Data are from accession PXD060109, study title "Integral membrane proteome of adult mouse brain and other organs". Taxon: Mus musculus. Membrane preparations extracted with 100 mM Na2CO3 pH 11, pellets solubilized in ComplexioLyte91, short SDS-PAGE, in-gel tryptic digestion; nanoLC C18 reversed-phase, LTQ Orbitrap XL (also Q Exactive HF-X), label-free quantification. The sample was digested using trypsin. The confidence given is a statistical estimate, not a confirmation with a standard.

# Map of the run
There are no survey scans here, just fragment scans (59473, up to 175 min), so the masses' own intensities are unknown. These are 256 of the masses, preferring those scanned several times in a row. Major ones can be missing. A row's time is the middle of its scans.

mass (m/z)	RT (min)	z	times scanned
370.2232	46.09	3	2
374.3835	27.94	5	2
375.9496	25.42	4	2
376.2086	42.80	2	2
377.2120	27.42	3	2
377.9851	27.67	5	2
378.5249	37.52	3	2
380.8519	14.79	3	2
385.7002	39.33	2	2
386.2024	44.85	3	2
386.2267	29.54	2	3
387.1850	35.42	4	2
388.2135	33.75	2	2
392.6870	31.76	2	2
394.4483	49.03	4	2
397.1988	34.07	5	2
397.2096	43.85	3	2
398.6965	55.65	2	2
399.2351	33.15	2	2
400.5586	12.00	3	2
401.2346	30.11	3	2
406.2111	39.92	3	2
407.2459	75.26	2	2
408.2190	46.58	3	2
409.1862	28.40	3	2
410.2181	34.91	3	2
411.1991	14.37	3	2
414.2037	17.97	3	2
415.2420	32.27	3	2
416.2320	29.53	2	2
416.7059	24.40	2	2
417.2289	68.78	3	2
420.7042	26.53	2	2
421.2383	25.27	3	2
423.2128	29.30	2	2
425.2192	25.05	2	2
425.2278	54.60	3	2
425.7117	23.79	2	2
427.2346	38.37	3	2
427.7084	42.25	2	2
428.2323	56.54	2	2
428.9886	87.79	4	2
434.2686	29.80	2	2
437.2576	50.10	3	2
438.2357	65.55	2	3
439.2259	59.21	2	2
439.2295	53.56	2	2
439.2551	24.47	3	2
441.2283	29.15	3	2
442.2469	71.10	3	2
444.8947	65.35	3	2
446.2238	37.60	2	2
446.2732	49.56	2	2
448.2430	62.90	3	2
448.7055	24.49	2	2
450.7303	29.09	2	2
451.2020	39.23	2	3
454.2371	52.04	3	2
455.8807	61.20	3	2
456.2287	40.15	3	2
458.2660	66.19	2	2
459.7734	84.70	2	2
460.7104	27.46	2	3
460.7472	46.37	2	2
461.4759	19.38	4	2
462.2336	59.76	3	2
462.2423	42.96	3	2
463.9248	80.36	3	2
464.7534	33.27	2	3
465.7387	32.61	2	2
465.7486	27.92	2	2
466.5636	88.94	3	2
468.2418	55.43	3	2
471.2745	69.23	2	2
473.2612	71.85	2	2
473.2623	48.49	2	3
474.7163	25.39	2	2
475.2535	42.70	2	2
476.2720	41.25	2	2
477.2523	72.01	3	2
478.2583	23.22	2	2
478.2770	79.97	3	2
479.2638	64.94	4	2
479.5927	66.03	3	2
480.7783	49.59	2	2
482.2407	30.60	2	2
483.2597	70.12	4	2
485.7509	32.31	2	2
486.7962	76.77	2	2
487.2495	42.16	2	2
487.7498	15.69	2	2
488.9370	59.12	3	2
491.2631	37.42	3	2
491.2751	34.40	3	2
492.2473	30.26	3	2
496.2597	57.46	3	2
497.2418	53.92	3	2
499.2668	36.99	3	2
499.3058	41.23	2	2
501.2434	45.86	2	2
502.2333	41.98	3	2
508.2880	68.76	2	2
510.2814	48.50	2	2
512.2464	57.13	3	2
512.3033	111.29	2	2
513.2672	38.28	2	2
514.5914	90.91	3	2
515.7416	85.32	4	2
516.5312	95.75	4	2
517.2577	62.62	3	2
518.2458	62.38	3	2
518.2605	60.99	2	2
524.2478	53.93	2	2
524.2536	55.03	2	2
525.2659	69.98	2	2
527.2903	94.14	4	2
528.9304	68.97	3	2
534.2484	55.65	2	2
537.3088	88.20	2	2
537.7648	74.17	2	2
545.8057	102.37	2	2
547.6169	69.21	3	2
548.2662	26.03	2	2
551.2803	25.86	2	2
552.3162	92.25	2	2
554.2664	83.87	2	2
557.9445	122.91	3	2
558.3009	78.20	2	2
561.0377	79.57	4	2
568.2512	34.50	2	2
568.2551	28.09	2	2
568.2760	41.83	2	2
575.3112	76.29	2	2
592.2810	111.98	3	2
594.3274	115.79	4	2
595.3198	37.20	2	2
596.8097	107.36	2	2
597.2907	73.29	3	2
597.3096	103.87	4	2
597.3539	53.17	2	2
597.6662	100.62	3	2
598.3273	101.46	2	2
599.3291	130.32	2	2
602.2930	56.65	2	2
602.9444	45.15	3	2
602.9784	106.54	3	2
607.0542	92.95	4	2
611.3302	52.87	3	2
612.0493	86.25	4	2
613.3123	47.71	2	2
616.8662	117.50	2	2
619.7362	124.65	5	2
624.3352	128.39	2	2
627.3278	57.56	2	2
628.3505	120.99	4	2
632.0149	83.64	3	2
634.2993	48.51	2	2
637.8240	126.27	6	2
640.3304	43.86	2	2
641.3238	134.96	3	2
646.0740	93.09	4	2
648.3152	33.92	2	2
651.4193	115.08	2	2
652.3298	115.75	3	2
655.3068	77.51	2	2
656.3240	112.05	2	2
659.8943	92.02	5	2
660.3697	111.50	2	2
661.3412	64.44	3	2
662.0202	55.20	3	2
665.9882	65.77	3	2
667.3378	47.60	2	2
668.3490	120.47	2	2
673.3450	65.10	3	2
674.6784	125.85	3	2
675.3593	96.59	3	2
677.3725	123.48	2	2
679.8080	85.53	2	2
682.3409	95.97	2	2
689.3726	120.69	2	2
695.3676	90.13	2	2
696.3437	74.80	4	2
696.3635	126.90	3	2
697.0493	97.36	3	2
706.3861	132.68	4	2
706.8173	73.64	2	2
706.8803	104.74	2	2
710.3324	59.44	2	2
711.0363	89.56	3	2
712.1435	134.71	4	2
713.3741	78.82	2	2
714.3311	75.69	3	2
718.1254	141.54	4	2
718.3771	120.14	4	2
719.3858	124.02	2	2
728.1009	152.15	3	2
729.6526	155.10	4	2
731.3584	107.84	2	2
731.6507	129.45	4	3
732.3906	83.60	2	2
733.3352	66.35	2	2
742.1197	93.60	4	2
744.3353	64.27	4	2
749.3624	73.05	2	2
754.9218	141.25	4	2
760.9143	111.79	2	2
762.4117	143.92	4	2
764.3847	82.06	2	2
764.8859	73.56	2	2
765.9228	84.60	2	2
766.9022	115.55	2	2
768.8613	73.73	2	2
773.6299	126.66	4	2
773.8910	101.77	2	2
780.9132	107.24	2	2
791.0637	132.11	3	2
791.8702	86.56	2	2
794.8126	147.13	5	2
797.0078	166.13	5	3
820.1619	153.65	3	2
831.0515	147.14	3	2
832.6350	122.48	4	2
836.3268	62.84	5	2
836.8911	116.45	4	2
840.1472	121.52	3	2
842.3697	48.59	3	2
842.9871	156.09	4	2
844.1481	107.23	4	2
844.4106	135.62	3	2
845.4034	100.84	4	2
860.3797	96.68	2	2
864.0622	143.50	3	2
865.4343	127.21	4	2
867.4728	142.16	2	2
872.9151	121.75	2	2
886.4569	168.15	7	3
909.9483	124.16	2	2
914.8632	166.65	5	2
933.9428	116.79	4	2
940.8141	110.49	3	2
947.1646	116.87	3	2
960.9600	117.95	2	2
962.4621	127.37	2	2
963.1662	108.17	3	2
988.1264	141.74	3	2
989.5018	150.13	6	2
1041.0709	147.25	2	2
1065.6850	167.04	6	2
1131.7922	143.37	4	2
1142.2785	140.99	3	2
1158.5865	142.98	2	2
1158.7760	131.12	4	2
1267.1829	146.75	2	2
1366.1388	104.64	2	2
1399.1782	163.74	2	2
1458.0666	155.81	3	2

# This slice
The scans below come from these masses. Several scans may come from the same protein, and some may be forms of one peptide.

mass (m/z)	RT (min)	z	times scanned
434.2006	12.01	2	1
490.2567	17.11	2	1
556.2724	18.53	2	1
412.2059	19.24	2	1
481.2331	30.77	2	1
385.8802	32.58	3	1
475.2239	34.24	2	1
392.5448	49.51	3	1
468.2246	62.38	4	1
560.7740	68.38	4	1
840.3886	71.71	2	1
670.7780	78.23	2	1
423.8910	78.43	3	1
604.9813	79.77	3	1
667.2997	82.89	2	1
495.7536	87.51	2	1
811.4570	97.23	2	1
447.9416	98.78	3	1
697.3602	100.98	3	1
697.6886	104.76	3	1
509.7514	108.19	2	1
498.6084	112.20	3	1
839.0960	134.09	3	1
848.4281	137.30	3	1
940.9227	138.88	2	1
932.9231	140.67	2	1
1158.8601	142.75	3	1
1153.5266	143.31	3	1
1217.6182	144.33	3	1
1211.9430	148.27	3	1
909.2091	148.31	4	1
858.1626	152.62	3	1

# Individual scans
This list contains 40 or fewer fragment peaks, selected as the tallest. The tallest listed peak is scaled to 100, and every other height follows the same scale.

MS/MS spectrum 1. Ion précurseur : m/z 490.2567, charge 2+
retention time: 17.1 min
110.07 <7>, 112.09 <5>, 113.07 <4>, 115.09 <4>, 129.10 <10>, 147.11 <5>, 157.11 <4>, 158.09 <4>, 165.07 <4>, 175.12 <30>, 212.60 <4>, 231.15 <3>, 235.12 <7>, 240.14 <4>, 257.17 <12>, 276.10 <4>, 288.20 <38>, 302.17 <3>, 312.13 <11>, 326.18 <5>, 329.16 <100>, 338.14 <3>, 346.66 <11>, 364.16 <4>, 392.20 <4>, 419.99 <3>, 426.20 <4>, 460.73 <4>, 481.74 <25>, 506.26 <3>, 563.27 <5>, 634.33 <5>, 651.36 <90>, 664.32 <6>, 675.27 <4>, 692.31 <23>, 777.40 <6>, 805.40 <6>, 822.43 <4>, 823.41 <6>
Sequence: RGDPHELR - 99%
Source protein: Electrogenic aspartate/glutamate antiporter SLC25A12, mitochondrial (Slc25a12, Q8BH59)
Peak identities: 329.16 b3, 651.36 y5, 288.20 y2, 175.12 y1, 481.74 precursor-NH3++, 692.31 b6, 346.66 b6++, 312.13 b3-NH3, 235.12 internal PH, 110.07 H immonium, 664.32 a6, 805.40 b7, 823.41 y7, 777.40 a7, 112.09 R-NH3 immonium, 326.18 y5++, 634.33 y5-NH3, 563.27 b5, 158.09 y1-NH3, 157.11 y1-H2O, 364.16 internal PHE, 338.14 b6-NH3++

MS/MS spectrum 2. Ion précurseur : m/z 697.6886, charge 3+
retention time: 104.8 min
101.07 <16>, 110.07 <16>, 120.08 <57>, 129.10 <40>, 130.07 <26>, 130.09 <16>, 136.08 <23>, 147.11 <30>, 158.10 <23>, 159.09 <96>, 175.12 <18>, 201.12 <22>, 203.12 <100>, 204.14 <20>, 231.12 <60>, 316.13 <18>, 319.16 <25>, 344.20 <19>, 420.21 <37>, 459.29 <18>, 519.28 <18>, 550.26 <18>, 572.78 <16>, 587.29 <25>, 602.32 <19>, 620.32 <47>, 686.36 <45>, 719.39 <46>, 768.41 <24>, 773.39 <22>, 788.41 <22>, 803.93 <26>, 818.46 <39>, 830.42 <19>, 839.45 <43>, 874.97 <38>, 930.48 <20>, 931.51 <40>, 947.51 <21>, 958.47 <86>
Sequence: RPDFAVSGQWEVVTVTN[+0.9840]GK - 99%
Source protein: Flavin-containing monooxygenase 1 (Fmo1, P50285)
Peak identities: 159.09 W immonium, 958.47 b9, 120.08 F immonium, 620.32 y6, 719.39 y7, 686.36 b6, 129.10 y1-H2O, 818.46 y8, 420.21 y4, 147.11 y1, 319.16 y3, 587.29 b5, 788.41 y15++, 201.12 internal VT, 773.39 b7, 947.51 y9, 930.48 y9-NH3, 204.14 y2, 602.32 y6-H2O, 830.42 b8, 316.13 internal WE, 519.28 y5, 572.78 b10++, 130.09 y1-NH3, 101.07 Q immonium

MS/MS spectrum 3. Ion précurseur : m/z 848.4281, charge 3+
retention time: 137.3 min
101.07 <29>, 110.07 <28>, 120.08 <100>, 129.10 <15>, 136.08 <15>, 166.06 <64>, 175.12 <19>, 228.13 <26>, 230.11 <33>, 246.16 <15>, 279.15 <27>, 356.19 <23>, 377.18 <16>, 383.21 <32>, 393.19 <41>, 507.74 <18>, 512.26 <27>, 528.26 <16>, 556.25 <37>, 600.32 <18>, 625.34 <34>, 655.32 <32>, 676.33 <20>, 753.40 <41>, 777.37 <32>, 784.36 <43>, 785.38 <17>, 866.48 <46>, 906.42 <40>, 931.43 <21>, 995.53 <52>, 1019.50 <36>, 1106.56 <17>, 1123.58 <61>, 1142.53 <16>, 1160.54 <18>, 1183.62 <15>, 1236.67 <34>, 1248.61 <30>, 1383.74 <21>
Sequence: [+27.9949]-HLNYVEFTQFLQELQLEHAR - 90%
Source protein: Electrogenic aspartate/glutamate antiporter SLC25A12, mitochondrial (Slc25a12, Q8BH59)
Peak identities: 120.08 F immonium, 166.06 b1, 1123.58 y9, 995.53 y8, 866.48 y7, 784.36 b6, 753.40 y6, 393.19 b3, 556.25 b4, 625.34 y5, 1236.67 y10, 230.11 internal TQ, 383.21 y3, 655.32 b5, 101.07 Q immonium, 110.07 H immonium, 512.26 y4, 279.15 b2, 228.13 internal LN, 931.43 b7, 1383.74 y11, 175.12 y1, 1160.54 b9, 507.74 b8-H2O++, 1106.56 y9-NH3, 528.26 a4, 377.18 internal NYV, 1142.53 b9-H2O, 246.16 y2, 136.08 Y immonium

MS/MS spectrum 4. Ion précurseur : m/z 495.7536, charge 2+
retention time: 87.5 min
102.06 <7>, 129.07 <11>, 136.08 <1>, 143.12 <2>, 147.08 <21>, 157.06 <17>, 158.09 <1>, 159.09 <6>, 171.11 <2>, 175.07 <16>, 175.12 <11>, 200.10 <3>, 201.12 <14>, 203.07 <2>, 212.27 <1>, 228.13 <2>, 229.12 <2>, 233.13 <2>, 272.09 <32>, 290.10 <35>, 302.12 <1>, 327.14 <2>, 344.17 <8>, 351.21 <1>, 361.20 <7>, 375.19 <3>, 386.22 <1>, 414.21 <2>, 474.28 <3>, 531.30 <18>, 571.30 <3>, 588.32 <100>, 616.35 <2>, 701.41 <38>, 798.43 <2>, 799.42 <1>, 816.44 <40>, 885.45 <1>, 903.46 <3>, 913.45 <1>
Sequence: SSDLGGLWR - 99%
Source protein: Flavin-containing monooxygenase 1 (Fmo1, P50285)
Peak identities: 588.32 y5, 816.44 y7, 701.41 y6, 290.10 b3, 272.09 b3-H2O, 147.08 a2, 531.30 y4, 157.06 b2-H2O, 175.07 b2, 201.12 internal DL-CO, 175.12 y1, 344.17 y2-NH3, 361.20 y2, 159.09 W immonium, 903.46 y8, 571.30 y5-NH3, 474.28 y3, 229.12 internal DL, 203.07 internal SD, 414.21 internal GGLW, 143.12 internal LG-CO, 798.43 y7-H2O, 171.11 internal LG, 228.13 internal LGG, 158.09 y1-NH3, 885.45 y8-H2O, 351.21 y6++, 799.42 y7-NH3

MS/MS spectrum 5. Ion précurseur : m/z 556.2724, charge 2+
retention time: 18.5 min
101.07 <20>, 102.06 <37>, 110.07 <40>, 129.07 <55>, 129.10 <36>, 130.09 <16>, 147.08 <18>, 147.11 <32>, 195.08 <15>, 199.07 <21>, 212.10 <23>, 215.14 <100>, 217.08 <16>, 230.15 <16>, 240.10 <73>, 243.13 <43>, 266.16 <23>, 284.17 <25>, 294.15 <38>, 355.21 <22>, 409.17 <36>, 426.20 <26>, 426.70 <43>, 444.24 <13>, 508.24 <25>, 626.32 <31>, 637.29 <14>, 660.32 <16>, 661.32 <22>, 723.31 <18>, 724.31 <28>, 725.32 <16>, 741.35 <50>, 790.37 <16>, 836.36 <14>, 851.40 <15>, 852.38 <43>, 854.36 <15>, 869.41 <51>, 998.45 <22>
Sequence: LEQDAEAAHK - 99%
Source protein: Hydroxyproline dehydrogenase (Prodh2, Q8VCZ9)
Peak identities: 215.14 a2, 869.41 y8, 741.35 y7, 852.38 y8-NH3, 243.13 b2, 426.70 y8-NH3++, 110.07 H immonium, 102.06 E immonium, 129.10 y1-H2O, 147.11 y1, 626.32 y6, 426.20 y8-H2O++, 284.17 y2, 266.16 y2-H2O, 998.45 y9, 355.21 y3, 101.07 Q immonium, 130.09 y1-NH3, 851.40 y8-H2O

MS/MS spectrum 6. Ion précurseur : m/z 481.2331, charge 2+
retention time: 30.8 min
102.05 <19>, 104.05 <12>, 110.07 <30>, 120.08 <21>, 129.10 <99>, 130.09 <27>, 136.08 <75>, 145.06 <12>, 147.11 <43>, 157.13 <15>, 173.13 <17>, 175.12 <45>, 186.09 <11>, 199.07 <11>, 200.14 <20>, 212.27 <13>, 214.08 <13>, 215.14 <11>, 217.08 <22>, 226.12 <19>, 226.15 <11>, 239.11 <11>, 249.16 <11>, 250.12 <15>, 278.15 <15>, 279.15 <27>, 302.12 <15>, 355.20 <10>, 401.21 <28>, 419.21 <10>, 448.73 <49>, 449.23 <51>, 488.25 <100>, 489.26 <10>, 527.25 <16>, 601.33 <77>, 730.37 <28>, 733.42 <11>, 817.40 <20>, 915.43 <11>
Sequence: GSSELSPER - 99%
Source protein: Hydroxyproline dehydrogenase (Prodh2, Q8VCZ9)
Peak identities: 488.25 y4, 601.33 y5, 175.12 y1, 730.37 y6, 401.21 y3, 817.40 y7, 102.05 E immonium, 214.08 b3-H2O, 145.06 b2

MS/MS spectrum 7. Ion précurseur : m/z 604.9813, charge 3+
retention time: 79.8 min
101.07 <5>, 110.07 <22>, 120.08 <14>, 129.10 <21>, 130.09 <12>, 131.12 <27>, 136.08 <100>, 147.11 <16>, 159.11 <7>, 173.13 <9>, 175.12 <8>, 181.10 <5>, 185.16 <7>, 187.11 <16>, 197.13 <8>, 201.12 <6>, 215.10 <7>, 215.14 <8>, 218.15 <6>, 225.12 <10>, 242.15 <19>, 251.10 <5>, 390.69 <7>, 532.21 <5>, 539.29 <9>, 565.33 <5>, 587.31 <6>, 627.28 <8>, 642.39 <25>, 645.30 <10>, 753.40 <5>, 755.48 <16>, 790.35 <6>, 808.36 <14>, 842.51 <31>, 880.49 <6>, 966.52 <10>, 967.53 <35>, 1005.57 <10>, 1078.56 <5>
Sequence: GSYHSLYYSIERPLK - 99%
Source protein: Very-long-chain (3R)-3-hydroxyacyl-CoA dehydratase 2 (Hacd2, Q9D3B1)
Peak identities: 136.08 Y immonium, 842.51 y7, 642.39 y5, 110.07 H immonium, 129.10 y1-H2O, 755.48 y6, 147.11 y1, 808.36 b7, 130.09 y1-NH3, 1005.57 y8, 645.30 b6, 173.13 internal SL-CO, 201.12 internal SL, 790.35 b7-H2O, 532.21 b5, 251.10 internal SY

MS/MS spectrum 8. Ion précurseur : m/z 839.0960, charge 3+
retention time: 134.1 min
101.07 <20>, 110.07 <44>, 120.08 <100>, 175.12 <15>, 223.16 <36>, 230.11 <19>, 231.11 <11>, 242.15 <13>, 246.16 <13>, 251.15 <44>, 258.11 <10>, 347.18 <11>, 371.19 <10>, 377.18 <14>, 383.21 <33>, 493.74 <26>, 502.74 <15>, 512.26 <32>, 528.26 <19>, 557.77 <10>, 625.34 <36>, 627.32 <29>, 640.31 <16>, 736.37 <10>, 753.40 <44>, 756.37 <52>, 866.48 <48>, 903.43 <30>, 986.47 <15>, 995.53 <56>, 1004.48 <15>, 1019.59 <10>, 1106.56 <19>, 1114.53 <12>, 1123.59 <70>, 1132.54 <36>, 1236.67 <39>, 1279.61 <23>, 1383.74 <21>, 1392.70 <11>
Compared with scan 3, the neutral mass is about 28.00 Da lighter. Recurring here: scan 3's y4, y5, y6, y7, y8, y9, y10 and y11. Shifted by that mass: that scan's b2 to 251.15, b4 to 528.26, b5 to 627.32, b6 to 756.37, b7 to 903.43.
Sequence: HLNYVEFTQFLQELQLEHAR - 99%
Source protein: Electrogenic aspartate/glutamate antiporter SLC25A12, mitochondrial (Slc25a12, Q8BH59)
Peak identities: 120.08 F immonium, 1123.59 y9, 995.53 y8, 756.37 b6, 866.48 y7, 110.07 H immonium, 753.40 y6, 251.15 b2, 1236.67 y10, 223.16 a2, 625.34 y5, 1132.54 b9, 383.21 y3, 512.26 y4, 903.43 b7, 627.32 b5, 493.74 b8-H2O++, 1279.61 b10, 1383.74 y11, 101.07 Q immonium, 1106.56 y9-NH3, 230.11 internal TQ, 528.26 b4, 640.31 b10++, 502.74 b8++, 175.12 y1, 986.47 b8-H2O, 1004.48 b8, 377.18 internal NYV, 246.16 y2, 242.15 internal LQ, 1114.53 b9-H2O, 1392.70 b11, 347.18 b3-H2O, 557.77 b9-H2O++, 371.19 internal LQE, 258.11 internal QE, 736.37 y6-NH3

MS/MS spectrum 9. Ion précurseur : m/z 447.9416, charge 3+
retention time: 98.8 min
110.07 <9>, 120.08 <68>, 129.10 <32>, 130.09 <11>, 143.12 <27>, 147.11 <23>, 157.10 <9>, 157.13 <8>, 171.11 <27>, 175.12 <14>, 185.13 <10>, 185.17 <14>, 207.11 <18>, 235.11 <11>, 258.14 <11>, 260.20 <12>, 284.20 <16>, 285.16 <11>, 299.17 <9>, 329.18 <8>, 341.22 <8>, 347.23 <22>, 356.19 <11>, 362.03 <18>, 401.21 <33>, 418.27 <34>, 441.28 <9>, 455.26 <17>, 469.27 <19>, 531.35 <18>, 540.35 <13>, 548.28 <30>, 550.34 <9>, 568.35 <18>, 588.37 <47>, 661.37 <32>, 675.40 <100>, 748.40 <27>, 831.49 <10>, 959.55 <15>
Sequence: VAIVGAGVSGLASIK - 99%
Source protein: Flavin-containing monooxygenase 1 (Fmo1, P50285)
Peak identities: 675.40 y7, 588.37 y6, 418.27 y4, 129.10 y1-H2O, 171.11 b2, 143.12 a2, 147.11 y1, 347.23 y3, 531.35 y5, 568.35 b7, 284.20 b3, 959.55 y11, 540.35 a7, 260.20 y2, 285.16 internal VGAG, 130.09 y1-NH3, 258.14 internal SGL, 185.13 internal AI, 831.49 y9, 550.34 b7-H2O, 157.10 internal VG, 341.22 internal AIVG, 157.13 internal AI-CO

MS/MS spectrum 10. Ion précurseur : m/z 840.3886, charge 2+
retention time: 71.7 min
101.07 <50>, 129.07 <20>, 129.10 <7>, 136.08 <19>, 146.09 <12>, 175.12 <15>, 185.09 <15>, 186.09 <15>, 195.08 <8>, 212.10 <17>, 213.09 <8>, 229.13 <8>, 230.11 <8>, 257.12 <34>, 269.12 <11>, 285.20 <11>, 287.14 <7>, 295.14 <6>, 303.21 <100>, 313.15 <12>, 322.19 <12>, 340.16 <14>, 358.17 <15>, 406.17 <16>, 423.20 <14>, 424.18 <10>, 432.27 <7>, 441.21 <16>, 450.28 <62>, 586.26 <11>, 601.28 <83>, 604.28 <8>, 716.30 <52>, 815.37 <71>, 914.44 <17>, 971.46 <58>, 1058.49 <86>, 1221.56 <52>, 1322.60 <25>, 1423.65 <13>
Sequence: AGQTTYSGVVDC[+47.9847]FRK - 90%
Source protein: Electrogenic aspartate/glutamate antiporter SLC25A12, mitochondrial (Slc25a12, Q8BH59)
Peak identities: 303.21 y2, 1058.49 y9, 601.28 y4, 815.37 y6, 450.28 y3, 971.46 y8, 716.30 y5, 1221.56 y10, 101.07 a2, 257.12 b3, 1322.60 y11, 129.07 b2, 136.08 Y immonium, 212.10 internal QT-H2O, 914.44 y7, 441.21 b5-H2O, 358.17 b4, 186.09 internal GQ, 340.16 b4-H2O, 1423.65 y12, 269.12 internal GQT-H2O, 285.20 y2-H2O, 230.11 internal QT, 229.13 a3, 129.10 y1-H2O, 287.14 internal GQT

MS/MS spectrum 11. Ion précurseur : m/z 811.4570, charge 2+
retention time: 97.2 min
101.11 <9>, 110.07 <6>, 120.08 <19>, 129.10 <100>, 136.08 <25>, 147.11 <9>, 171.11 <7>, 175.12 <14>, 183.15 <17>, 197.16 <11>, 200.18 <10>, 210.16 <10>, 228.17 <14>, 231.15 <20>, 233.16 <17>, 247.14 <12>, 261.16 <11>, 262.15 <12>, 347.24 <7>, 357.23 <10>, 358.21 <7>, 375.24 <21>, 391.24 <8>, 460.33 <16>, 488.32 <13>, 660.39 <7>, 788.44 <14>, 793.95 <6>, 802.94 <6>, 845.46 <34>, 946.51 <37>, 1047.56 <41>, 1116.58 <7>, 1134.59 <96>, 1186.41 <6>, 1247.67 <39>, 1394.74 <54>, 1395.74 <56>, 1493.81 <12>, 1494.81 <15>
Sequence: KVFLSTTGGAWVISR - 99%
Source protein: Flavin-containing monooxygenase 1 (Fmo1, P50285)
Peak identities: 1134.59 y11, 1395.74 y13 iso1, 1394.74 y13, 1047.56 y10, 1247.67 b12, 946.51 y9, 845.46 y8, 375.24 b3, 120.08 F immonium, 233.16 internal FL-CO, 460.33 a4, 1494.81 y14 iso1, 228.17 b2, 788.44 y7, 175.12 y1, 488.32 b4, 262.15 y2, 247.14 internal VF, 1493.81 y14, 261.16 internal FL, 357.23 b3-H2O, 210.16 b2-H2O, 200.18 a2, 101.11 a1, 347.24 a3, 1116.58 y11-H2O, 358.21 b3-NH3, 802.94 precursor-NH3++

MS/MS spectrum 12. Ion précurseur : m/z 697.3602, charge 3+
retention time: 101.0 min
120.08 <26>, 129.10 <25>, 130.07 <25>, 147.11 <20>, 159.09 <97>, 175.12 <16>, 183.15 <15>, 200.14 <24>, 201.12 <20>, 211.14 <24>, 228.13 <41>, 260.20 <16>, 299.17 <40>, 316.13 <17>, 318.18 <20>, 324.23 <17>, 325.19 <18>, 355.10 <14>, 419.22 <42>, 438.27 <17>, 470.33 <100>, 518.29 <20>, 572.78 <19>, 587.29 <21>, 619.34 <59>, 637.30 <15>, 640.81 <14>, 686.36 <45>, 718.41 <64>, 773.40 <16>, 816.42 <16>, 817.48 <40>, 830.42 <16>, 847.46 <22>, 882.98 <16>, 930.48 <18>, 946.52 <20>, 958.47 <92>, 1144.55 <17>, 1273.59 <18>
Compared with scan 2, the neutral mass is about 0.99 Da lighter. The peaks in common include that scan's b5, b6, b7, b8, b9, b10++ and y1. Shifted by that mass: scan 2's y3 to 318.18, y4 to 419.22, y5 to 518.29, y6 to 619.34, y7 to 718.41.
Sequence: RPDFAVSGQWEVVTVTNGK - 99%
Source protein: Flavin-containing monooxygenase 1 (Fmo1, P50285)
Peak identities: 159.09 W immonium, 958.47 b9, 718.41 y7, 619.34 y6, 686.36 b6, 419.22 y4, 817.48 y8, 120.08 F immonium, 129.10 y1-H2O, 587.29 b5, 201.12 internal VT, 946.52 y9, 147.11 y1, 318.18 y3, 518.29 y5, 572.78 b10++, 1273.59 b11, 930.48 a9, 1144.55 b10, 316.13 internal WE, 773.40 b7, 830.42 b8, 637.30 b11++

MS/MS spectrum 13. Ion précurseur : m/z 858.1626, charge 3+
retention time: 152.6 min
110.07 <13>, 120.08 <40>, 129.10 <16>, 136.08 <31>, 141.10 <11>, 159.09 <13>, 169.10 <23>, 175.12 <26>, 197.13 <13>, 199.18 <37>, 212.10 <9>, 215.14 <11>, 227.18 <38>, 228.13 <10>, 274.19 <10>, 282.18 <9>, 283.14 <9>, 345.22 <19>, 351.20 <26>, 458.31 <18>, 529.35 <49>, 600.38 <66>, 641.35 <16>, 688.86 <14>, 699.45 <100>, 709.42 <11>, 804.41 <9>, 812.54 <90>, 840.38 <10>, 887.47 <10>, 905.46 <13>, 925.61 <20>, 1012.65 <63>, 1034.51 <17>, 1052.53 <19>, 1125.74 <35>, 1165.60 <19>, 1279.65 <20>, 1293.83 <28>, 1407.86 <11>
Sequence: LLVDAEYTFINPALSLLVAALAVR - 99%
Source protein: Hydroxyproline dehydrogenase (Prodh2, Q8VCZ9)
Peak identities: 699.45 y7, 812.54 y8, 600.38 y6, 1012.65 y10, 529.35 y5, 120.08 F immonium, 227.18 b2, 199.18 a2, 1125.74 y11, 136.08 Y immonium, 1293.83 y13, 175.12 y1, 169.10 internal PA, 925.61 y9, 1279.65 b11, 1052.53 b9, 345.22 y3, 1165.60 b10, 458.31 y4, 1034.51 b9-H2O, 641.35 b6, 905.46 b8, 141.10 internal PA-CO, 1407.86 y14, 274.19 y2, 228.13 internal IN, 212.10 internal NP, 283.14 internal NPA, 282.18 internal PAL, 804.41 b7

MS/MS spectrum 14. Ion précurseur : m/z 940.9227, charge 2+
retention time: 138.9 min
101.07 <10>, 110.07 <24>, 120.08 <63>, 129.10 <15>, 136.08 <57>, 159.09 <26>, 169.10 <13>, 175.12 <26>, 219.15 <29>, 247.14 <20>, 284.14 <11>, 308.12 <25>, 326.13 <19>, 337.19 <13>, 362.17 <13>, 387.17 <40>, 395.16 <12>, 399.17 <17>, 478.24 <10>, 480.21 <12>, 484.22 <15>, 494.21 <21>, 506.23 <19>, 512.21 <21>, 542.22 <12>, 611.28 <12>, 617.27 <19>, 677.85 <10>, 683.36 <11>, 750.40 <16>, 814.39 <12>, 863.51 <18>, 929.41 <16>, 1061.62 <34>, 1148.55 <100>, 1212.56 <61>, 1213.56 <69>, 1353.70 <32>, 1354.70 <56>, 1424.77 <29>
Sequence: VFDSGYPWDMIFM[+15.9949]TR - 95%
Source protein: Flavin-containing monooxygenase 1 (Fmo1, P50285)
Peak identities: 1148.55 y9-CH4SO, 1213.56 y9 iso1, 120.08 F immonium, 1212.56 y9, 136.08 Y immonium, 219.15 a2, 175.12 y1, 159.09 W immonium, 308.12 internal SGY, 247.14 b2, 506.23 b5, 399.17 internal PWD, 929.41 y7, 750.40 y6-CH4SO, 362.17 b3, 814.39 y6, 683.36 y5

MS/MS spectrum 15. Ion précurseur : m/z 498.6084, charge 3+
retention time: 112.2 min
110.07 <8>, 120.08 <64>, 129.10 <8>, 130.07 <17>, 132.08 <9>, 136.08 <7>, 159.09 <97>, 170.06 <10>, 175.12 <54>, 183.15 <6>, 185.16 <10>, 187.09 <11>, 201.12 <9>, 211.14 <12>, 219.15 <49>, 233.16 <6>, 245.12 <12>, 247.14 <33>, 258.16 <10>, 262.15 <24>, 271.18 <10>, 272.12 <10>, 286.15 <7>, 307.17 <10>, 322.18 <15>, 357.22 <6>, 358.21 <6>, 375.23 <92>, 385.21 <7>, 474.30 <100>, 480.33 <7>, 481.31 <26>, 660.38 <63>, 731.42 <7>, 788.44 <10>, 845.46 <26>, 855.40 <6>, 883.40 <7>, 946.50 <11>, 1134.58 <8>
Compared with scan 11, this peptide measures about 128.10 Da lighter. Shared peaks include that scan's y1, y2, y7, y8, y9 and y11. Moved by the same mass: that scan's b3 to 247.14 (b2 here).
Sequence: VFLSTTGGAWVISR - 99%
Source protein: Flavin-containing monooxygenase 1 (Fmo1, P50285)
Peak identities: 474.30 y4, 159.09 W immonium, 375.23 y3, 120.08 F immonium, 660.38 y5, 175.12 y1, 219.15 a2, 247.14 b2, 845.46 y8, 262.15 y2, 322.18 y5-NH3++, 245.12 y2-NH3, 946.50 y9, 788.44 y7, 258.16 internal WV-CO, 201.12 internal LS, 1134.58 y11, 731.42 y6, 286.15 internal WV, 358.21 y3-NH3

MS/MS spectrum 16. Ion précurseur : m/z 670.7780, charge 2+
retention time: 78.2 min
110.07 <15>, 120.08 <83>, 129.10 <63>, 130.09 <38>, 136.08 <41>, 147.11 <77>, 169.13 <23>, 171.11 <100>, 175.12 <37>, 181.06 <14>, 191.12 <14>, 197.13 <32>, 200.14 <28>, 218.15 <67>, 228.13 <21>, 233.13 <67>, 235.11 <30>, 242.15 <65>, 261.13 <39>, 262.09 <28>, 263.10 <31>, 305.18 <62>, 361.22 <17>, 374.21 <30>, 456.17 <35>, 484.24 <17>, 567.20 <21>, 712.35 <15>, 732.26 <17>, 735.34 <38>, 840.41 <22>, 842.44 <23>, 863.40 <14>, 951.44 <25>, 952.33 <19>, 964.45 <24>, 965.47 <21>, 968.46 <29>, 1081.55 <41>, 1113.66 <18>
Sequence: IGAFGYM[+15.9949]EC[+47.9847]SAK - 90%
Source protein: Transforming protein RhoA (Rhoa, Q9QUI0)
Peak identities: 171.11 b2, 120.08 F immonium, 147.11 y1, 218.15 y2, 242.15 b3, 129.10 y1-H2O, 305.18 y3, 136.08 Y immonium, 130.09 y1-NH3, 456.17 y4, 200.14 y2-H2O, 567.20 y5-H2O, 952.33 y8, 732.26 y6

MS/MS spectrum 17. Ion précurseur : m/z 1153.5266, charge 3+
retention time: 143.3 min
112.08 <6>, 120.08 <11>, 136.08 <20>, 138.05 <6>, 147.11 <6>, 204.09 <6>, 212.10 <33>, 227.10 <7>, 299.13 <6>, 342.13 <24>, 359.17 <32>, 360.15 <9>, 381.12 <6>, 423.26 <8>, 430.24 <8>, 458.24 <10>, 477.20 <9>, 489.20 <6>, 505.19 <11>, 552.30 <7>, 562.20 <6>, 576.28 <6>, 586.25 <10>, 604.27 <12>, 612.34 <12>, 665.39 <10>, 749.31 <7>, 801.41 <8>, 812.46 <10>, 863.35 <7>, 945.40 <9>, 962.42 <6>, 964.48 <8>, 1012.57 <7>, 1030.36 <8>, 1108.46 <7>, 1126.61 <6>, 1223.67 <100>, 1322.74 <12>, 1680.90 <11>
Sequence: EMSC[+57.0215]YPDFPFPEDYPNFVPNSLFLEYLK - 90%
Source protein: Flavin-containing monooxygenase 1 (Fmo1, P50285)
Peak identities: 1223.67 y10, 212.10 internal PN, 359.17 internal PNF, 342.13 internal PED, 136.08 Y immonium, 1322.74 y11, 612.34 y10++, 604.27 internal PDFPF, 505.19 internal PEDY, 120.08 F immonium, 1680.90 y14, 812.46 y6, 586.25 internal PFPED, 458.24 internal PNFV, 665.39 y5, 423.26 y3, 1030.36 b8, 749.31 internal PFPEDY, 1012.57 y8, 552.30 y4, 227.10 internal PE, 489.20 internal FPED, 299.13 internal PNS, 1126.61 y9, 147.11 y1

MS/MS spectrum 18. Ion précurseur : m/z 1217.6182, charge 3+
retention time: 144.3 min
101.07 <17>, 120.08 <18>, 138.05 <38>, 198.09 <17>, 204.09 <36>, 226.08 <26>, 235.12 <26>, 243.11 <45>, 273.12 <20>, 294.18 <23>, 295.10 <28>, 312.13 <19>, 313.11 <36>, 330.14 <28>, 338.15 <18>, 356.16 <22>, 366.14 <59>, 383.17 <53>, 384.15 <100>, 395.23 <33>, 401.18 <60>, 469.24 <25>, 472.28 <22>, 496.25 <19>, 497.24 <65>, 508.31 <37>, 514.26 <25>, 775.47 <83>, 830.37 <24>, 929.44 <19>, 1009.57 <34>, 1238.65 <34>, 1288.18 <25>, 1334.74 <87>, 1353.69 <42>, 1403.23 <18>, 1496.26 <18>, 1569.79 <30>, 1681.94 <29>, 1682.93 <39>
Sequence: QNSAIFDAVMVC[+57.0215]TGFLTNPHLPLDSFPGILTFK - 90%
Source protein: Flavin-containing monooxygenase 1 (Fmo1, P50285)
Peak identities: 384.15 b4-NH3, 1334.74 y12, 775.47 y7, 497.24 b5-NH3, 401.18 b4, 383.17 b4-H2O, 243.11 b2, 1682.93 y15 iso1, 508.31 y4, 313.11 b3-NH3, 1009.57 y9, 395.23 y3, 1681.94 y15, 330.14 b3, 235.12 internal PH, 226.08 b2-NH3, 514.26 b5, 830.37 b8-NH3, 294.18 y2, 273.12 internal NSA, 496.25 b5-H2O, 312.13 b3-H2O, 929.44 b9-NH3, 120.08 F immonium, 101.07 a1

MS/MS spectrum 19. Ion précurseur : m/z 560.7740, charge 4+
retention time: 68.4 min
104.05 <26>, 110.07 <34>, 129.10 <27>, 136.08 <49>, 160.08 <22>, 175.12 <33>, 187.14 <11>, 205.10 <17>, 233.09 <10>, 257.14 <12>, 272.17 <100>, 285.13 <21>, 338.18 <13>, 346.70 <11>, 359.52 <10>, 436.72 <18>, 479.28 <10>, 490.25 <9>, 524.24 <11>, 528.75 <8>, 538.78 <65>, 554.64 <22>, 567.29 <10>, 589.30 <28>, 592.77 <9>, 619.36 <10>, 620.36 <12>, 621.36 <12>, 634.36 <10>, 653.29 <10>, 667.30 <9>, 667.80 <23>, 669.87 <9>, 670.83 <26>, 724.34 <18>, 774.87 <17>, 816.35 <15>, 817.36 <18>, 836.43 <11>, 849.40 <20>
Sequence: HIKENDYYTPTGEFRVDR - 90%
Source protein: Dolichyl-diphosphooligosaccharide--protein glycosyltransferase subunit STT3A (Stt3a, P46978)
Peak identities: 538.78 y9++, 136.08 Y immonium, 110.07 H immonium, 175.12 y1, 589.30 y10++, 670.83 y11++, 338.18 y5-NH3++, 346.70 y5++, 359.52 y9+++, 490.25 y8++

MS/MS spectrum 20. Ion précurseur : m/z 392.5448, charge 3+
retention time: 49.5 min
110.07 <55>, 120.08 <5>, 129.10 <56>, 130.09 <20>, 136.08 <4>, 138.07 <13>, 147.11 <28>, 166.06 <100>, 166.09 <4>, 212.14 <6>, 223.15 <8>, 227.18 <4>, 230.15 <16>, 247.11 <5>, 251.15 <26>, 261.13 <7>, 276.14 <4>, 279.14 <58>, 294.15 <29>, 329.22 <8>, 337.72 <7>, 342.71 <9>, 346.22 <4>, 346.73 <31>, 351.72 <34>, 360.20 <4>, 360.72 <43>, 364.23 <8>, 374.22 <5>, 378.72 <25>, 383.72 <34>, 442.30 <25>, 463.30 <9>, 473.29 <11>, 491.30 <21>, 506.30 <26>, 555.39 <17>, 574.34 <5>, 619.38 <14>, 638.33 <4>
Sequence: QYKHPDIFK - 85%; other - 15%
Source protein: Flavin-containing monooxygenase 1 (Fmo1, P50285)
Peak identities: 279.14 b4++, 129.10 y1-H2O, 110.07 H immonium, 147.11 y1, 130.09 y1-NH3, 120.08 F immonium, 136.08 Y immonium

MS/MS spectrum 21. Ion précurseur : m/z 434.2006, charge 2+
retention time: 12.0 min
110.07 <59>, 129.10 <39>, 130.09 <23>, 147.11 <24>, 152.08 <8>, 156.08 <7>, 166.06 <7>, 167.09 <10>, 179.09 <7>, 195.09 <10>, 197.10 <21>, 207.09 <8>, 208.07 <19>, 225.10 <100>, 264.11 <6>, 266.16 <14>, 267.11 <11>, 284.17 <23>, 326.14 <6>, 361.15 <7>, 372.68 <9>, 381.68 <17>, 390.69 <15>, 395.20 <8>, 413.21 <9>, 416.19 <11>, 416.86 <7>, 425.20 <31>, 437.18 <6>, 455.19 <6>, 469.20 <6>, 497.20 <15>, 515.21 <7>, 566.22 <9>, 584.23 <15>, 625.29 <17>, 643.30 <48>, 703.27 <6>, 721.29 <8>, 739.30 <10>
Sequence: SHTEEHK - 99%
Source protein: Very-long-chain (3R)-3-hydroxyacyl-CoA dehydratase 2 (Hacd2, Q9D3B1)
Peak identities: 225.10 b2, 110.07 H immonium, 643.30 y5, 129.10 y1-H2O, 425.20 precursor-H2O++, 147.11 y1, 284.17 y2, 130.09 y1-NH3, 197.10 a2, 381.68 y6-H2O++, 625.29 y5-H2O, 390.69 y6++, 584.23 b5, 497.20 internal HTEE, 266.16 y2-H2O, 267.11 internal EH, 413.21 y3, 566.22 b5-H2O, 721.29 b6, 395.20 y3-H2O, 207.09 b2-H2O, 361.15 b6++, 455.19 b4, 326.14 b3, 703.27 b6-H2O, 437.18 b4-H2O

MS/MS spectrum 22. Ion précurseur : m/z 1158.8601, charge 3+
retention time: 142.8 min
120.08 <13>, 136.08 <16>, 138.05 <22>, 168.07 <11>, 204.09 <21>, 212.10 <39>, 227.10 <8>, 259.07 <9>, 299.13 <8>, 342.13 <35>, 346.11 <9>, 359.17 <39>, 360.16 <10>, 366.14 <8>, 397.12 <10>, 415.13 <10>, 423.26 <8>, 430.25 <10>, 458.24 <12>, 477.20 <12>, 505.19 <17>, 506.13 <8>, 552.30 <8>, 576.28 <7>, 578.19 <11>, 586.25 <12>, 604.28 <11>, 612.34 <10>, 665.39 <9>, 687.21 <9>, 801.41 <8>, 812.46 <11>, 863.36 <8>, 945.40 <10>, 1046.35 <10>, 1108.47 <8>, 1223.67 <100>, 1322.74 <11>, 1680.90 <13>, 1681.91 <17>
Compared with scan 17, the neutral mass is about 16.00 Da heavier. Shared peaks include scan 17's y3, y4, y5, y6, y10, y10++, y11 and y14. Moved by the same mass: that scan's b8 to 1046.35.
Sequence: EM[+15.9949]SC[+57.0215]YPDFPFPEDYPNFVPNSLFLEYLK - 90%
Source protein: Flavin-containing monooxygenase 1 (Fmo1, P50285)
Peak identities: 1223.67 y10, 212.10 internal PN, 359.17 internal PNF, 342.13 internal PED, 505.19 internal PEDY, 1681.91 y14 iso1, 136.08 Y immonium, 1680.90 y14, 120.08 F immonium, 586.25 internal PFPED, 458.24 internal PNFV, 604.28 internal PDFPF, 812.46 y6, 1322.74 y11, 360.16 internal PDF, 1046.35 b8, 612.34 y10++, 259.07 b2-H2O, 687.21 b5, 346.11 b3-H2O, 665.39 y5, 423.26 y3, 299.13 internal PNS, 227.10 internal PE, 552.30 y4

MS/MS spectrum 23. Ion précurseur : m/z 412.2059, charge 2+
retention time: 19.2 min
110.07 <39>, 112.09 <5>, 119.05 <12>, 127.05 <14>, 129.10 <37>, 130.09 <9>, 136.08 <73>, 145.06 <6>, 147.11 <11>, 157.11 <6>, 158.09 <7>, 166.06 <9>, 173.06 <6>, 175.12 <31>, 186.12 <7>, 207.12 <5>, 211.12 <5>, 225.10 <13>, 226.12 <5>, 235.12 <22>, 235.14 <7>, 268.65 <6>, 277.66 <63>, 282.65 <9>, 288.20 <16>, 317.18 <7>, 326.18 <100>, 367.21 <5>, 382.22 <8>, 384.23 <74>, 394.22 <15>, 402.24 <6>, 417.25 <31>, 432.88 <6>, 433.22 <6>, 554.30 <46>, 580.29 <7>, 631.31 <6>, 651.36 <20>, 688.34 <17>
Compared with scan 1, this peptide measures about 156.10 Da lighter. Shared peaks include that scan's y1, y2, y5 and y5++. Moved by the same mass: scan 1's b3 to 173.06 (b2 here).
Sequence: GDPHELR - 98%
Source protein: Electrogenic aspartate/glutamate antiporter SLC25A12, mitochondrial (Slc25a12, Q8BH59)
Peak identities: 326.18 y5++, 277.66 y4++, 554.30 y4, 110.07 H immonium, 175.12 y1, 417.25 y3, 235.12 internal PH, 651.36 y5, 288.20 y2, 317.18 y5-H2O++, 158.09 y1-NH3, 173.06 b2, 145.06 a2, 268.65 y4-H2O++, 157.11 y1-H2O, 207.12 internal PH-CO, 112.09 R-NH3 immonium

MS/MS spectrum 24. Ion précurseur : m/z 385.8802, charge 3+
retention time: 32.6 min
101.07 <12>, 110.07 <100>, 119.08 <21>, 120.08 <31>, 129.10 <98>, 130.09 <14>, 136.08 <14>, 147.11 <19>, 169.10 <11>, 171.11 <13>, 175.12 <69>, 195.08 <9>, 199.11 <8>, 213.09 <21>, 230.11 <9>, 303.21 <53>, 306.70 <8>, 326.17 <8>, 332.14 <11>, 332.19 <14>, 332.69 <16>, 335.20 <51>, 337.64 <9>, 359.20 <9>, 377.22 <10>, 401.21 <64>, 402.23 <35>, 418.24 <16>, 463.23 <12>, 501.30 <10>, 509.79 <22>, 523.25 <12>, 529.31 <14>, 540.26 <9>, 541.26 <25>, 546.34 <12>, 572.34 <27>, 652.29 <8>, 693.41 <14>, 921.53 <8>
Sequence: HPDIFKDKR - 99%
Source protein: Flavin-containing monooxygenase 1 (Fmo1, P50285)
Peak identities: 110.07 H immonium, 175.12 y1, 401.21 y3-NH3, 303.21 y2, 120.08 F immonium, 509.79 y8++, 213.09 internal PD, 418.24 y3, 529.31 y4-NH3, 693.41 y5, 463.23 b4, 546.34 y4, 332.14 b3-H2O, 921.53 y7

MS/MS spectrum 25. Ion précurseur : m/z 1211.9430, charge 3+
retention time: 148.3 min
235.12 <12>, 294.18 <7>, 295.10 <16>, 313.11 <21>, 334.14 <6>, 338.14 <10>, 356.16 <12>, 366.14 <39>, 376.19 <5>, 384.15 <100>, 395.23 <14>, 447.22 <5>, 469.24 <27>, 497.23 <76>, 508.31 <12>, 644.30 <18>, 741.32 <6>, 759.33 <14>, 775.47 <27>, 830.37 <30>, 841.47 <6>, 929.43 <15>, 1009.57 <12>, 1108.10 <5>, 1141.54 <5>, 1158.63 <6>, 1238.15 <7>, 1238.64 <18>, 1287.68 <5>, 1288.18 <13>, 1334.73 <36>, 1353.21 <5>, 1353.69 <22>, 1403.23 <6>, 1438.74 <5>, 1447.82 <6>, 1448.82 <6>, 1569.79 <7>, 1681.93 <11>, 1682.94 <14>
Against scan 18, this peptide measures about 17.03 Da lighter. Recurring here: scan 18's y2, y3, y4, y7, y9, y12 and y15. Moved by the same mass: scan 18's b3 to 313.11, b4 to 384.15, b5 to 497.23.
Sequence: [-17.0265]-QNSAIFDAVMVC[+57.0215]TGFLTNPHLPLDSFPGILTFK - 99%
Source protein: Flavin-containing monooxygenase 1 (Fmo1, P50285)
Peak identities: 384.15 b4, 497.23 b5, 366.14 b4-H2O, 1334.73 y12, 830.37 b8, 469.24 a5, 775.47 y7, 313.11 b3, 1238.64 y22++ iso1, 644.30 b6, 295.10 b3-H2O, 929.43 b9, 759.33 b7, 1682.94 y15 iso1, 395.23 y3, 1288.18 y23++ iso1, 356.16 a4, 508.31 y4, 1009.57 y9, 235.12 internal PH, 1681.93 y15, 1238.15 y22++, 294.18 y2, 1448.82 y13 iso1, 741.32 b7-H2O, 334.14 internal FDA, 841.47 y15++, 1447.82 y13, 1141.54 b11-H2O, 376.19 internal IFD, 1287.68 y23++, 447.22 internal AIFD

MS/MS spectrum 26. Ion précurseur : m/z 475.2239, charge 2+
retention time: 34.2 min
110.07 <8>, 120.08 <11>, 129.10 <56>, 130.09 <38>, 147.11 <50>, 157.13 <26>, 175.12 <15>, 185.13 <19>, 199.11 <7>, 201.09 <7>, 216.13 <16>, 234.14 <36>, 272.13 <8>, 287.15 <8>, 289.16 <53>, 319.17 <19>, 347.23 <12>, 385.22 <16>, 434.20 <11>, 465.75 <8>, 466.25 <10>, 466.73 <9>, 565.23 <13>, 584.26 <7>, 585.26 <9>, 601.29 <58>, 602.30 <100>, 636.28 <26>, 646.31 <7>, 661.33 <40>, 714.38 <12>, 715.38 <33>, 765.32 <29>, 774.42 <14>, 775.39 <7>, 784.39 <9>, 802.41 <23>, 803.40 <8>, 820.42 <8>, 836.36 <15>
Sequence: LAEAMDSGR - 99%
Source protein: Hydroxyproline dehydrogenase (Prodh2, Q8VCZ9)
Peak identities: 765.32 y7, 157.13 a2, 636.28 y6, 185.13 b2, 319.17 y3, 175.12 y1, 836.36 y8, 565.23 y5, 434.20 y4
Likely co-fragmented peptide: RIDTDLSK, 2+, precursor 474.26. Ions: 147.11 y1, 234.14 y2, 347.23 y3, 385.22 b3, 601.29 b5, 714.38 b6

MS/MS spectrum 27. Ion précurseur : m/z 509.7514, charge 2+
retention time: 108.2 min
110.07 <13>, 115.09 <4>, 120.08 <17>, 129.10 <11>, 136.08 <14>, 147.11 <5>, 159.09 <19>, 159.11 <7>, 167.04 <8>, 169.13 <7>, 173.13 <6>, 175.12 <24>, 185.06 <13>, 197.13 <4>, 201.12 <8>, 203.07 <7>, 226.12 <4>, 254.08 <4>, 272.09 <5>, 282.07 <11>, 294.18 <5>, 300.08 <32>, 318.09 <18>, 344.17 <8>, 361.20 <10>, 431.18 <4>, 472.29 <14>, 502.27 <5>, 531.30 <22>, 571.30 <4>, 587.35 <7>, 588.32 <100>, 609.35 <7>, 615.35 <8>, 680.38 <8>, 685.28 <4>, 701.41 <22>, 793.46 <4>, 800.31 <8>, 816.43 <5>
Compared with scan 4, this peptide measures about 28.00 Da heavier. Shared peaks include that scan's y1, y2, y4, y5, y6 and y7. Moved by the same mass: scan 4's b2 to 203.07, b3 to 318.09.
Sequence: [+27.9949]-SSDLGGLWR - 90%
Source protein: Flavin-containing monooxygenase 1 (Fmo1, P50285)
Peak identities: 588.32 y5, 300.08 b3-H2O, 175.12 y1, 531.30 y4, 701.41 y6, 159.09 W immonium, 318.09 b3, 185.06 b2-H2O, 361.20 y2, 344.17 y2-NH3, 203.07 b2, 816.43 y7, 431.18 b4, 571.30 y5-NH3

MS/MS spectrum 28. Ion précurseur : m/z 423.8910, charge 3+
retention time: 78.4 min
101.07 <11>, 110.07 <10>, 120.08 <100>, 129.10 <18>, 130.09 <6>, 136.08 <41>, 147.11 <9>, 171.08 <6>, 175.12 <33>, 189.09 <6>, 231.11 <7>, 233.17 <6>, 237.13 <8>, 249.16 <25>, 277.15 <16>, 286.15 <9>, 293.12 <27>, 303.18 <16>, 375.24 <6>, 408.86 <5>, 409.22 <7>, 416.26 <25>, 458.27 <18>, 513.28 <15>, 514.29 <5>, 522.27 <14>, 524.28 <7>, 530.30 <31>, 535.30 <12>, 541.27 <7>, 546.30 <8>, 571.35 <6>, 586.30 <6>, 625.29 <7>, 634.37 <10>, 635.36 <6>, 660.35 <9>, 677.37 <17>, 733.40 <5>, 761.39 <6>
Sequence: LYSTQFNLQR - 99%
Source protein: Flavin-containing monooxygenase 1 (Fmo1, P50285)
Peak identities: 120.08 F immonium, 136.08 Y immonium, 175.12 y1, 530.30 y4, 249.16 a2, 416.26 y3, 677.37 y5, 303.18 y2, 277.15 b2, 513.28 y4-NH3, 101.07 Q immonium, 286.15 y2-NH3, 660.35 y5-NH3, 171.08 internal ST-H2O, 189.09 internal ST

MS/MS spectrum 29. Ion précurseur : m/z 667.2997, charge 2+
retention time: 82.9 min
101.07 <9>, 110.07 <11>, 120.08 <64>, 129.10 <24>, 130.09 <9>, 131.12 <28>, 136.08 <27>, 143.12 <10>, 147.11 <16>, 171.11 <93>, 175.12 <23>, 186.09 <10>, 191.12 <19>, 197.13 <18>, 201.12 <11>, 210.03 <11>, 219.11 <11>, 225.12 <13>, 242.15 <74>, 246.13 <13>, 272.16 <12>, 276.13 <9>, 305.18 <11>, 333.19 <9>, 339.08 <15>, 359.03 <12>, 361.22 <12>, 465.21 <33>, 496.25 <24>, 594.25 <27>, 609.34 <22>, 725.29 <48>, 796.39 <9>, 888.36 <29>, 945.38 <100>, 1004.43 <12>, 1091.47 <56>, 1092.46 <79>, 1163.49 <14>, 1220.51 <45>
Compared with scan 16, this peptide measures about 6.96 Da lighter. Shared peaks include scan 16's b2, b3, y1 and y3. Shifted by that mass: scan 16's y6 to 725.29, y8 to 945.38.
Sequence: IGAFGYMEC[+57.0215]SAK - 99%
Source protein: Transforming protein RhoA (Rhoa, Q9QUI0)
Peak identities: 945.38 y8, 171.11 b2, 1092.46 y9, 242.15 b3, 120.08 F immonium, 725.29 y6, 1220.51 y11, 465.21 y4, 888.36 y7, 594.25 y5, 136.08 Y immonium, 129.10 y1-H2O, 191.12 internal AF-CO, 147.11 y1, 1163.49 y10, 305.18 y3, 201.12 y2-NH3, 219.11 internal AF, 143.12 a2, 130.09 y1-NH3, 276.13 internal GAF

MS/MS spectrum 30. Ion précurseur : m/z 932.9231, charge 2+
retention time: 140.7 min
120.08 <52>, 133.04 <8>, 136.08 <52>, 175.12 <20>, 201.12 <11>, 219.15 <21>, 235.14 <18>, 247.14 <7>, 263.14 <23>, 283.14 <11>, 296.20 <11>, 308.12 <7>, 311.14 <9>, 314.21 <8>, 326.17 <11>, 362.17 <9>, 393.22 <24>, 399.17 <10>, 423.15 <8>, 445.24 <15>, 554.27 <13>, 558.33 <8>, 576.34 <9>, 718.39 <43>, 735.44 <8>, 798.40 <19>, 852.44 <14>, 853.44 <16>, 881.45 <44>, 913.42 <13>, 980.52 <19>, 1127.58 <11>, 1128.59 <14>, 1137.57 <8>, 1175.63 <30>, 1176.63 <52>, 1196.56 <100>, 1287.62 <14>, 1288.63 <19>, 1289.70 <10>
Against scan 14, this peptide measures about 16.00 Da lighter. Shared peaks include scan 14's b2, b3 and y1. Shifted by that mass: scan 14's y6 to 798.40, y7 to 913.42, y9 to 1196.56.
Sequence: VFDSGYPWDMIFMTR - 99%
Source protein: Flavin-containing monooxygenase 1 (Fmo1, P50285)
Peak identities: 1196.56 y9, 136.08 Y immonium, 120.08 F immonium, 219.15 a2, 175.12 y1, 798.40 y6, 554.27 y4, 913.42 y7, 399.17 internal PWD, 362.17 b3, 423.15 internal DSGY, 308.12 internal SGY, 247.14 b2
Likely co-fragmented peptide: YFAGNLASGGAAGATSLC[+57.0215]FVYPLDFAR, 3+, precursor 932.79. Ions: 311.14 b2, 393.22 y3, 718.39 y6, 881.45 y7, 980.52 y8, 1127.58 y9, 1287.62 y10

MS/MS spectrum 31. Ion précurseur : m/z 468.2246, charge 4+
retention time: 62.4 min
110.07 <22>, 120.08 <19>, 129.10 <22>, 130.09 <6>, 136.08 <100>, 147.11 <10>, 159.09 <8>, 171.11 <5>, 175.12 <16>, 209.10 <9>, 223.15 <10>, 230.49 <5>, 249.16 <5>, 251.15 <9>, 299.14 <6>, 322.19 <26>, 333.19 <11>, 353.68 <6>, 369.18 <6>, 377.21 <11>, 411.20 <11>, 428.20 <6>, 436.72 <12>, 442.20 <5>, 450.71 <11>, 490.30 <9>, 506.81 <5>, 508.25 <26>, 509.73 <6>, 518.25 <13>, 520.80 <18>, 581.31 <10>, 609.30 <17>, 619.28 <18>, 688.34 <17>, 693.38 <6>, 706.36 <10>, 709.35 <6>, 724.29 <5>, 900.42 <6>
Sequence: HIKENDYYTPTGEFR - 99%
Source protein: Dolichyl-diphosphooligosaccharide--protein glycosyltransferase subunit STT3A (Stt3a, P46978)
Peak identities: 136.08 Y immonium, 322.19 y2, 508.25 y4, 110.07 H immonium, 120.08 F immonium, 688.34 y6-H2O, 609.30 y5, 175.12 y1, 450.71 b7++, 223.15 a2, 706.36 y6, 251.15 b2, 353.68 y6++, 369.18 b6++, 900.42 b7, 442.20 b7-NH3++

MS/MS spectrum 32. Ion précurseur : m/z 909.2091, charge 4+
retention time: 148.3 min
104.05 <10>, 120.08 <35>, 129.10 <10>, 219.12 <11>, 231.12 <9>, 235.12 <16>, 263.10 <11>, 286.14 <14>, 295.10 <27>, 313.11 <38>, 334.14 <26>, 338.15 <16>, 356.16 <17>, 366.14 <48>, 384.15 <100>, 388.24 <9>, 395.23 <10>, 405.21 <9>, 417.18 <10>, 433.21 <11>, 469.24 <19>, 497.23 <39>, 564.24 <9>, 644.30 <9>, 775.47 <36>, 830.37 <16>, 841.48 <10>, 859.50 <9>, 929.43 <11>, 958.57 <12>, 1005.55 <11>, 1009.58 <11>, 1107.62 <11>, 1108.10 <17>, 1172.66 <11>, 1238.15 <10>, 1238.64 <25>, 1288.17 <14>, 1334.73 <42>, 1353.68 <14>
The same neutral mass as scan 25, in a different charge state and at about the same time. The peaks in common include that scan's b8, b9, y3, y7, y9, y12, y15++ and y22++.
Sequence: [-17.0265]-QNSAIFDAVMVC[+57.0215]TGFLTNPHLPLDSFPGILTFK - 90%
Source protein: Flavin-containing monooxygenase 1 (Fmo1, P50285)
Peak identities: 384.15 b4, 366.14 b4-H2O, 1334.73 y12, 497.23 b5, 313.11 b3, 775.47 y7, 120.08 F immonium, 295.10 b3-H2O, 334.14 internal FDA, 1238.64 y22++ iso1, 469.24 a5, 356.16 a4, 830.37 b8, 235.12 internal PH, 286.14 internal DAV, 1009.58 y9, 929.43 b9, 1107.62 y20++, 263.10 internal FD, 433.21 internal FDAV, 1005.55 y18++, 1238.15 y22++, 104.05 M immonium, 417.18 internal DAVM, 129.10 y1-H2O, 395.23 y3, 841.48 y15++, 644.30 b6, 388.24 y7++, 231.12 internal VM

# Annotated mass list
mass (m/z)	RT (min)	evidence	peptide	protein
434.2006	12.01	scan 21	SHTEEHK	Hacd2
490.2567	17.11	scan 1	RGDPHELR	Slc25a12
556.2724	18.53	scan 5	LEQDAEAAHK	Prodh2
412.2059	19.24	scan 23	GDPHELR	Slc25a12
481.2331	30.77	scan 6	GSSELSPER	Prodh2
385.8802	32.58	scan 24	HPDIFKDKR	Fmo1
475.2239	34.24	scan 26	LAEAMDSGR	Prodh2
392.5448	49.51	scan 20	QYKHPDIFK	Fmo1
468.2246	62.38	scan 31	HIKENDYYTPTGEFR	Stt3a
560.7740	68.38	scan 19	HIKENDYYTPTGEFRVDR	Stt3a
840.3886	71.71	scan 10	AGQTTYSGVVDC[+47.9847]FRK	Slc25a12
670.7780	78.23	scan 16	IGAFGYM[+15.9949]EC[+47.9847]SAK	Rhoa
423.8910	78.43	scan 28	LYSTQFNLQR	Fmo1
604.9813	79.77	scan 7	GSYHSLYYSIERPLK	Hacd2
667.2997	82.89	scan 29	IGAFGYMEC[+57.0215]SAK	Rhoa
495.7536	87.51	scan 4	SSDLGGLWR	Fmo1
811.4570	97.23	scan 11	KVFLSTTGGAWVISR	Fmo1
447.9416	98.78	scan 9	VAIVGAGVSGLASIK	Fmo1
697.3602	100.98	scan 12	RPDFAVSGQWEVVTVTNGK	Fmo1
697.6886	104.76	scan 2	RPDFAVSGQWEVVTVTN[+0.9840]GK	Fmo1
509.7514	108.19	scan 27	[+27.9949]-SSDLGGLWR	Fmo1
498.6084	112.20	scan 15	VFLSTTGGAWVISR	Fmo1
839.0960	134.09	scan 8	HLNYVEFTQFLQELQLEHAR	Slc25a12
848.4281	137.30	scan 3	[+27.9949]-HLNYVEFTQFLQELQLEHAR	Slc25a12
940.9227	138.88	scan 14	VFDSGYPWDMIFM[+15.9949]TR	Fmo1
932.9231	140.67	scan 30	VFDSGYPWDMIFMTR	Fmo1
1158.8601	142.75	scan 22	EM[+15.9949]SC[+57.0215]YPDFPFPEDYPNFVPNSLFLEYLK	Fmo1
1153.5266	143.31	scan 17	EMSC[+57.0215]YPDFPFPEDYPNFVPNSLFLEYLK	Fmo1
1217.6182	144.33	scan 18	QNSAIFDAVMVC[+57.0215]TGFLTNPHLPLDSFPGILTFK	Fmo1
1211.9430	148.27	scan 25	[-17.0265]-QNSAIFDAVMVC[+57.0215]TGFLTNPHLPLDSFPGILTFK	Fmo1
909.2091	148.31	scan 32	[-17.0265]-QNSAIFDAVMVC[+57.0215]TGFLTNPHLPLDSFPGILTFK	Fmo1
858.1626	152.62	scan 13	LLVDAEYTFINPALSLLVAALAVR	Prodh2

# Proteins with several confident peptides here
- Scans 1, 3, 8, 10 and 23: 4 peptides of Electrogenic aspartate/glutamate antiporter SLC25A12, mitochondrial (Slc25a12, Q8BH59). These scans cover residues 10-17, 144-163 and 552-566 of its 677 residues.
- Scans 2, 4, 9, 11, 12, 14, 15, 17, 18, 20, 22, 24, 25, 27, 28, 30 and 32: 11 peptides of Flavin-containing monooxygenase 1 (Fmo1, P50285). These scans cover residues 5-19, 34-42, 65-102, 116-167, 175-186 and 209-238 of its 532 residues.
- Scans 5, 6, 13 and 26: 4 peptides of Hydroxyproline dehydrogenase (Prodh2, Q8VCZ9). These scans cover residues 182-199, 235-258 and 284-293 of its 456 residues.
- Scans 7 and 21: 2 peptides of Very-long-chain (3R)-3-hydroxyacyl-CoA dehydratase 2 (Hacd2, Q9D3B1). These scans cover residues 68-82 and 245-251 of its 254 residues.
- Scans 19 and 31: 2 peptides of Dolichyl-diphosphooligosaccharide--protein glycosyltransferase subunit STT3A (Stt3a, P46978). These scans cover residues 611-628 of its 705 residues.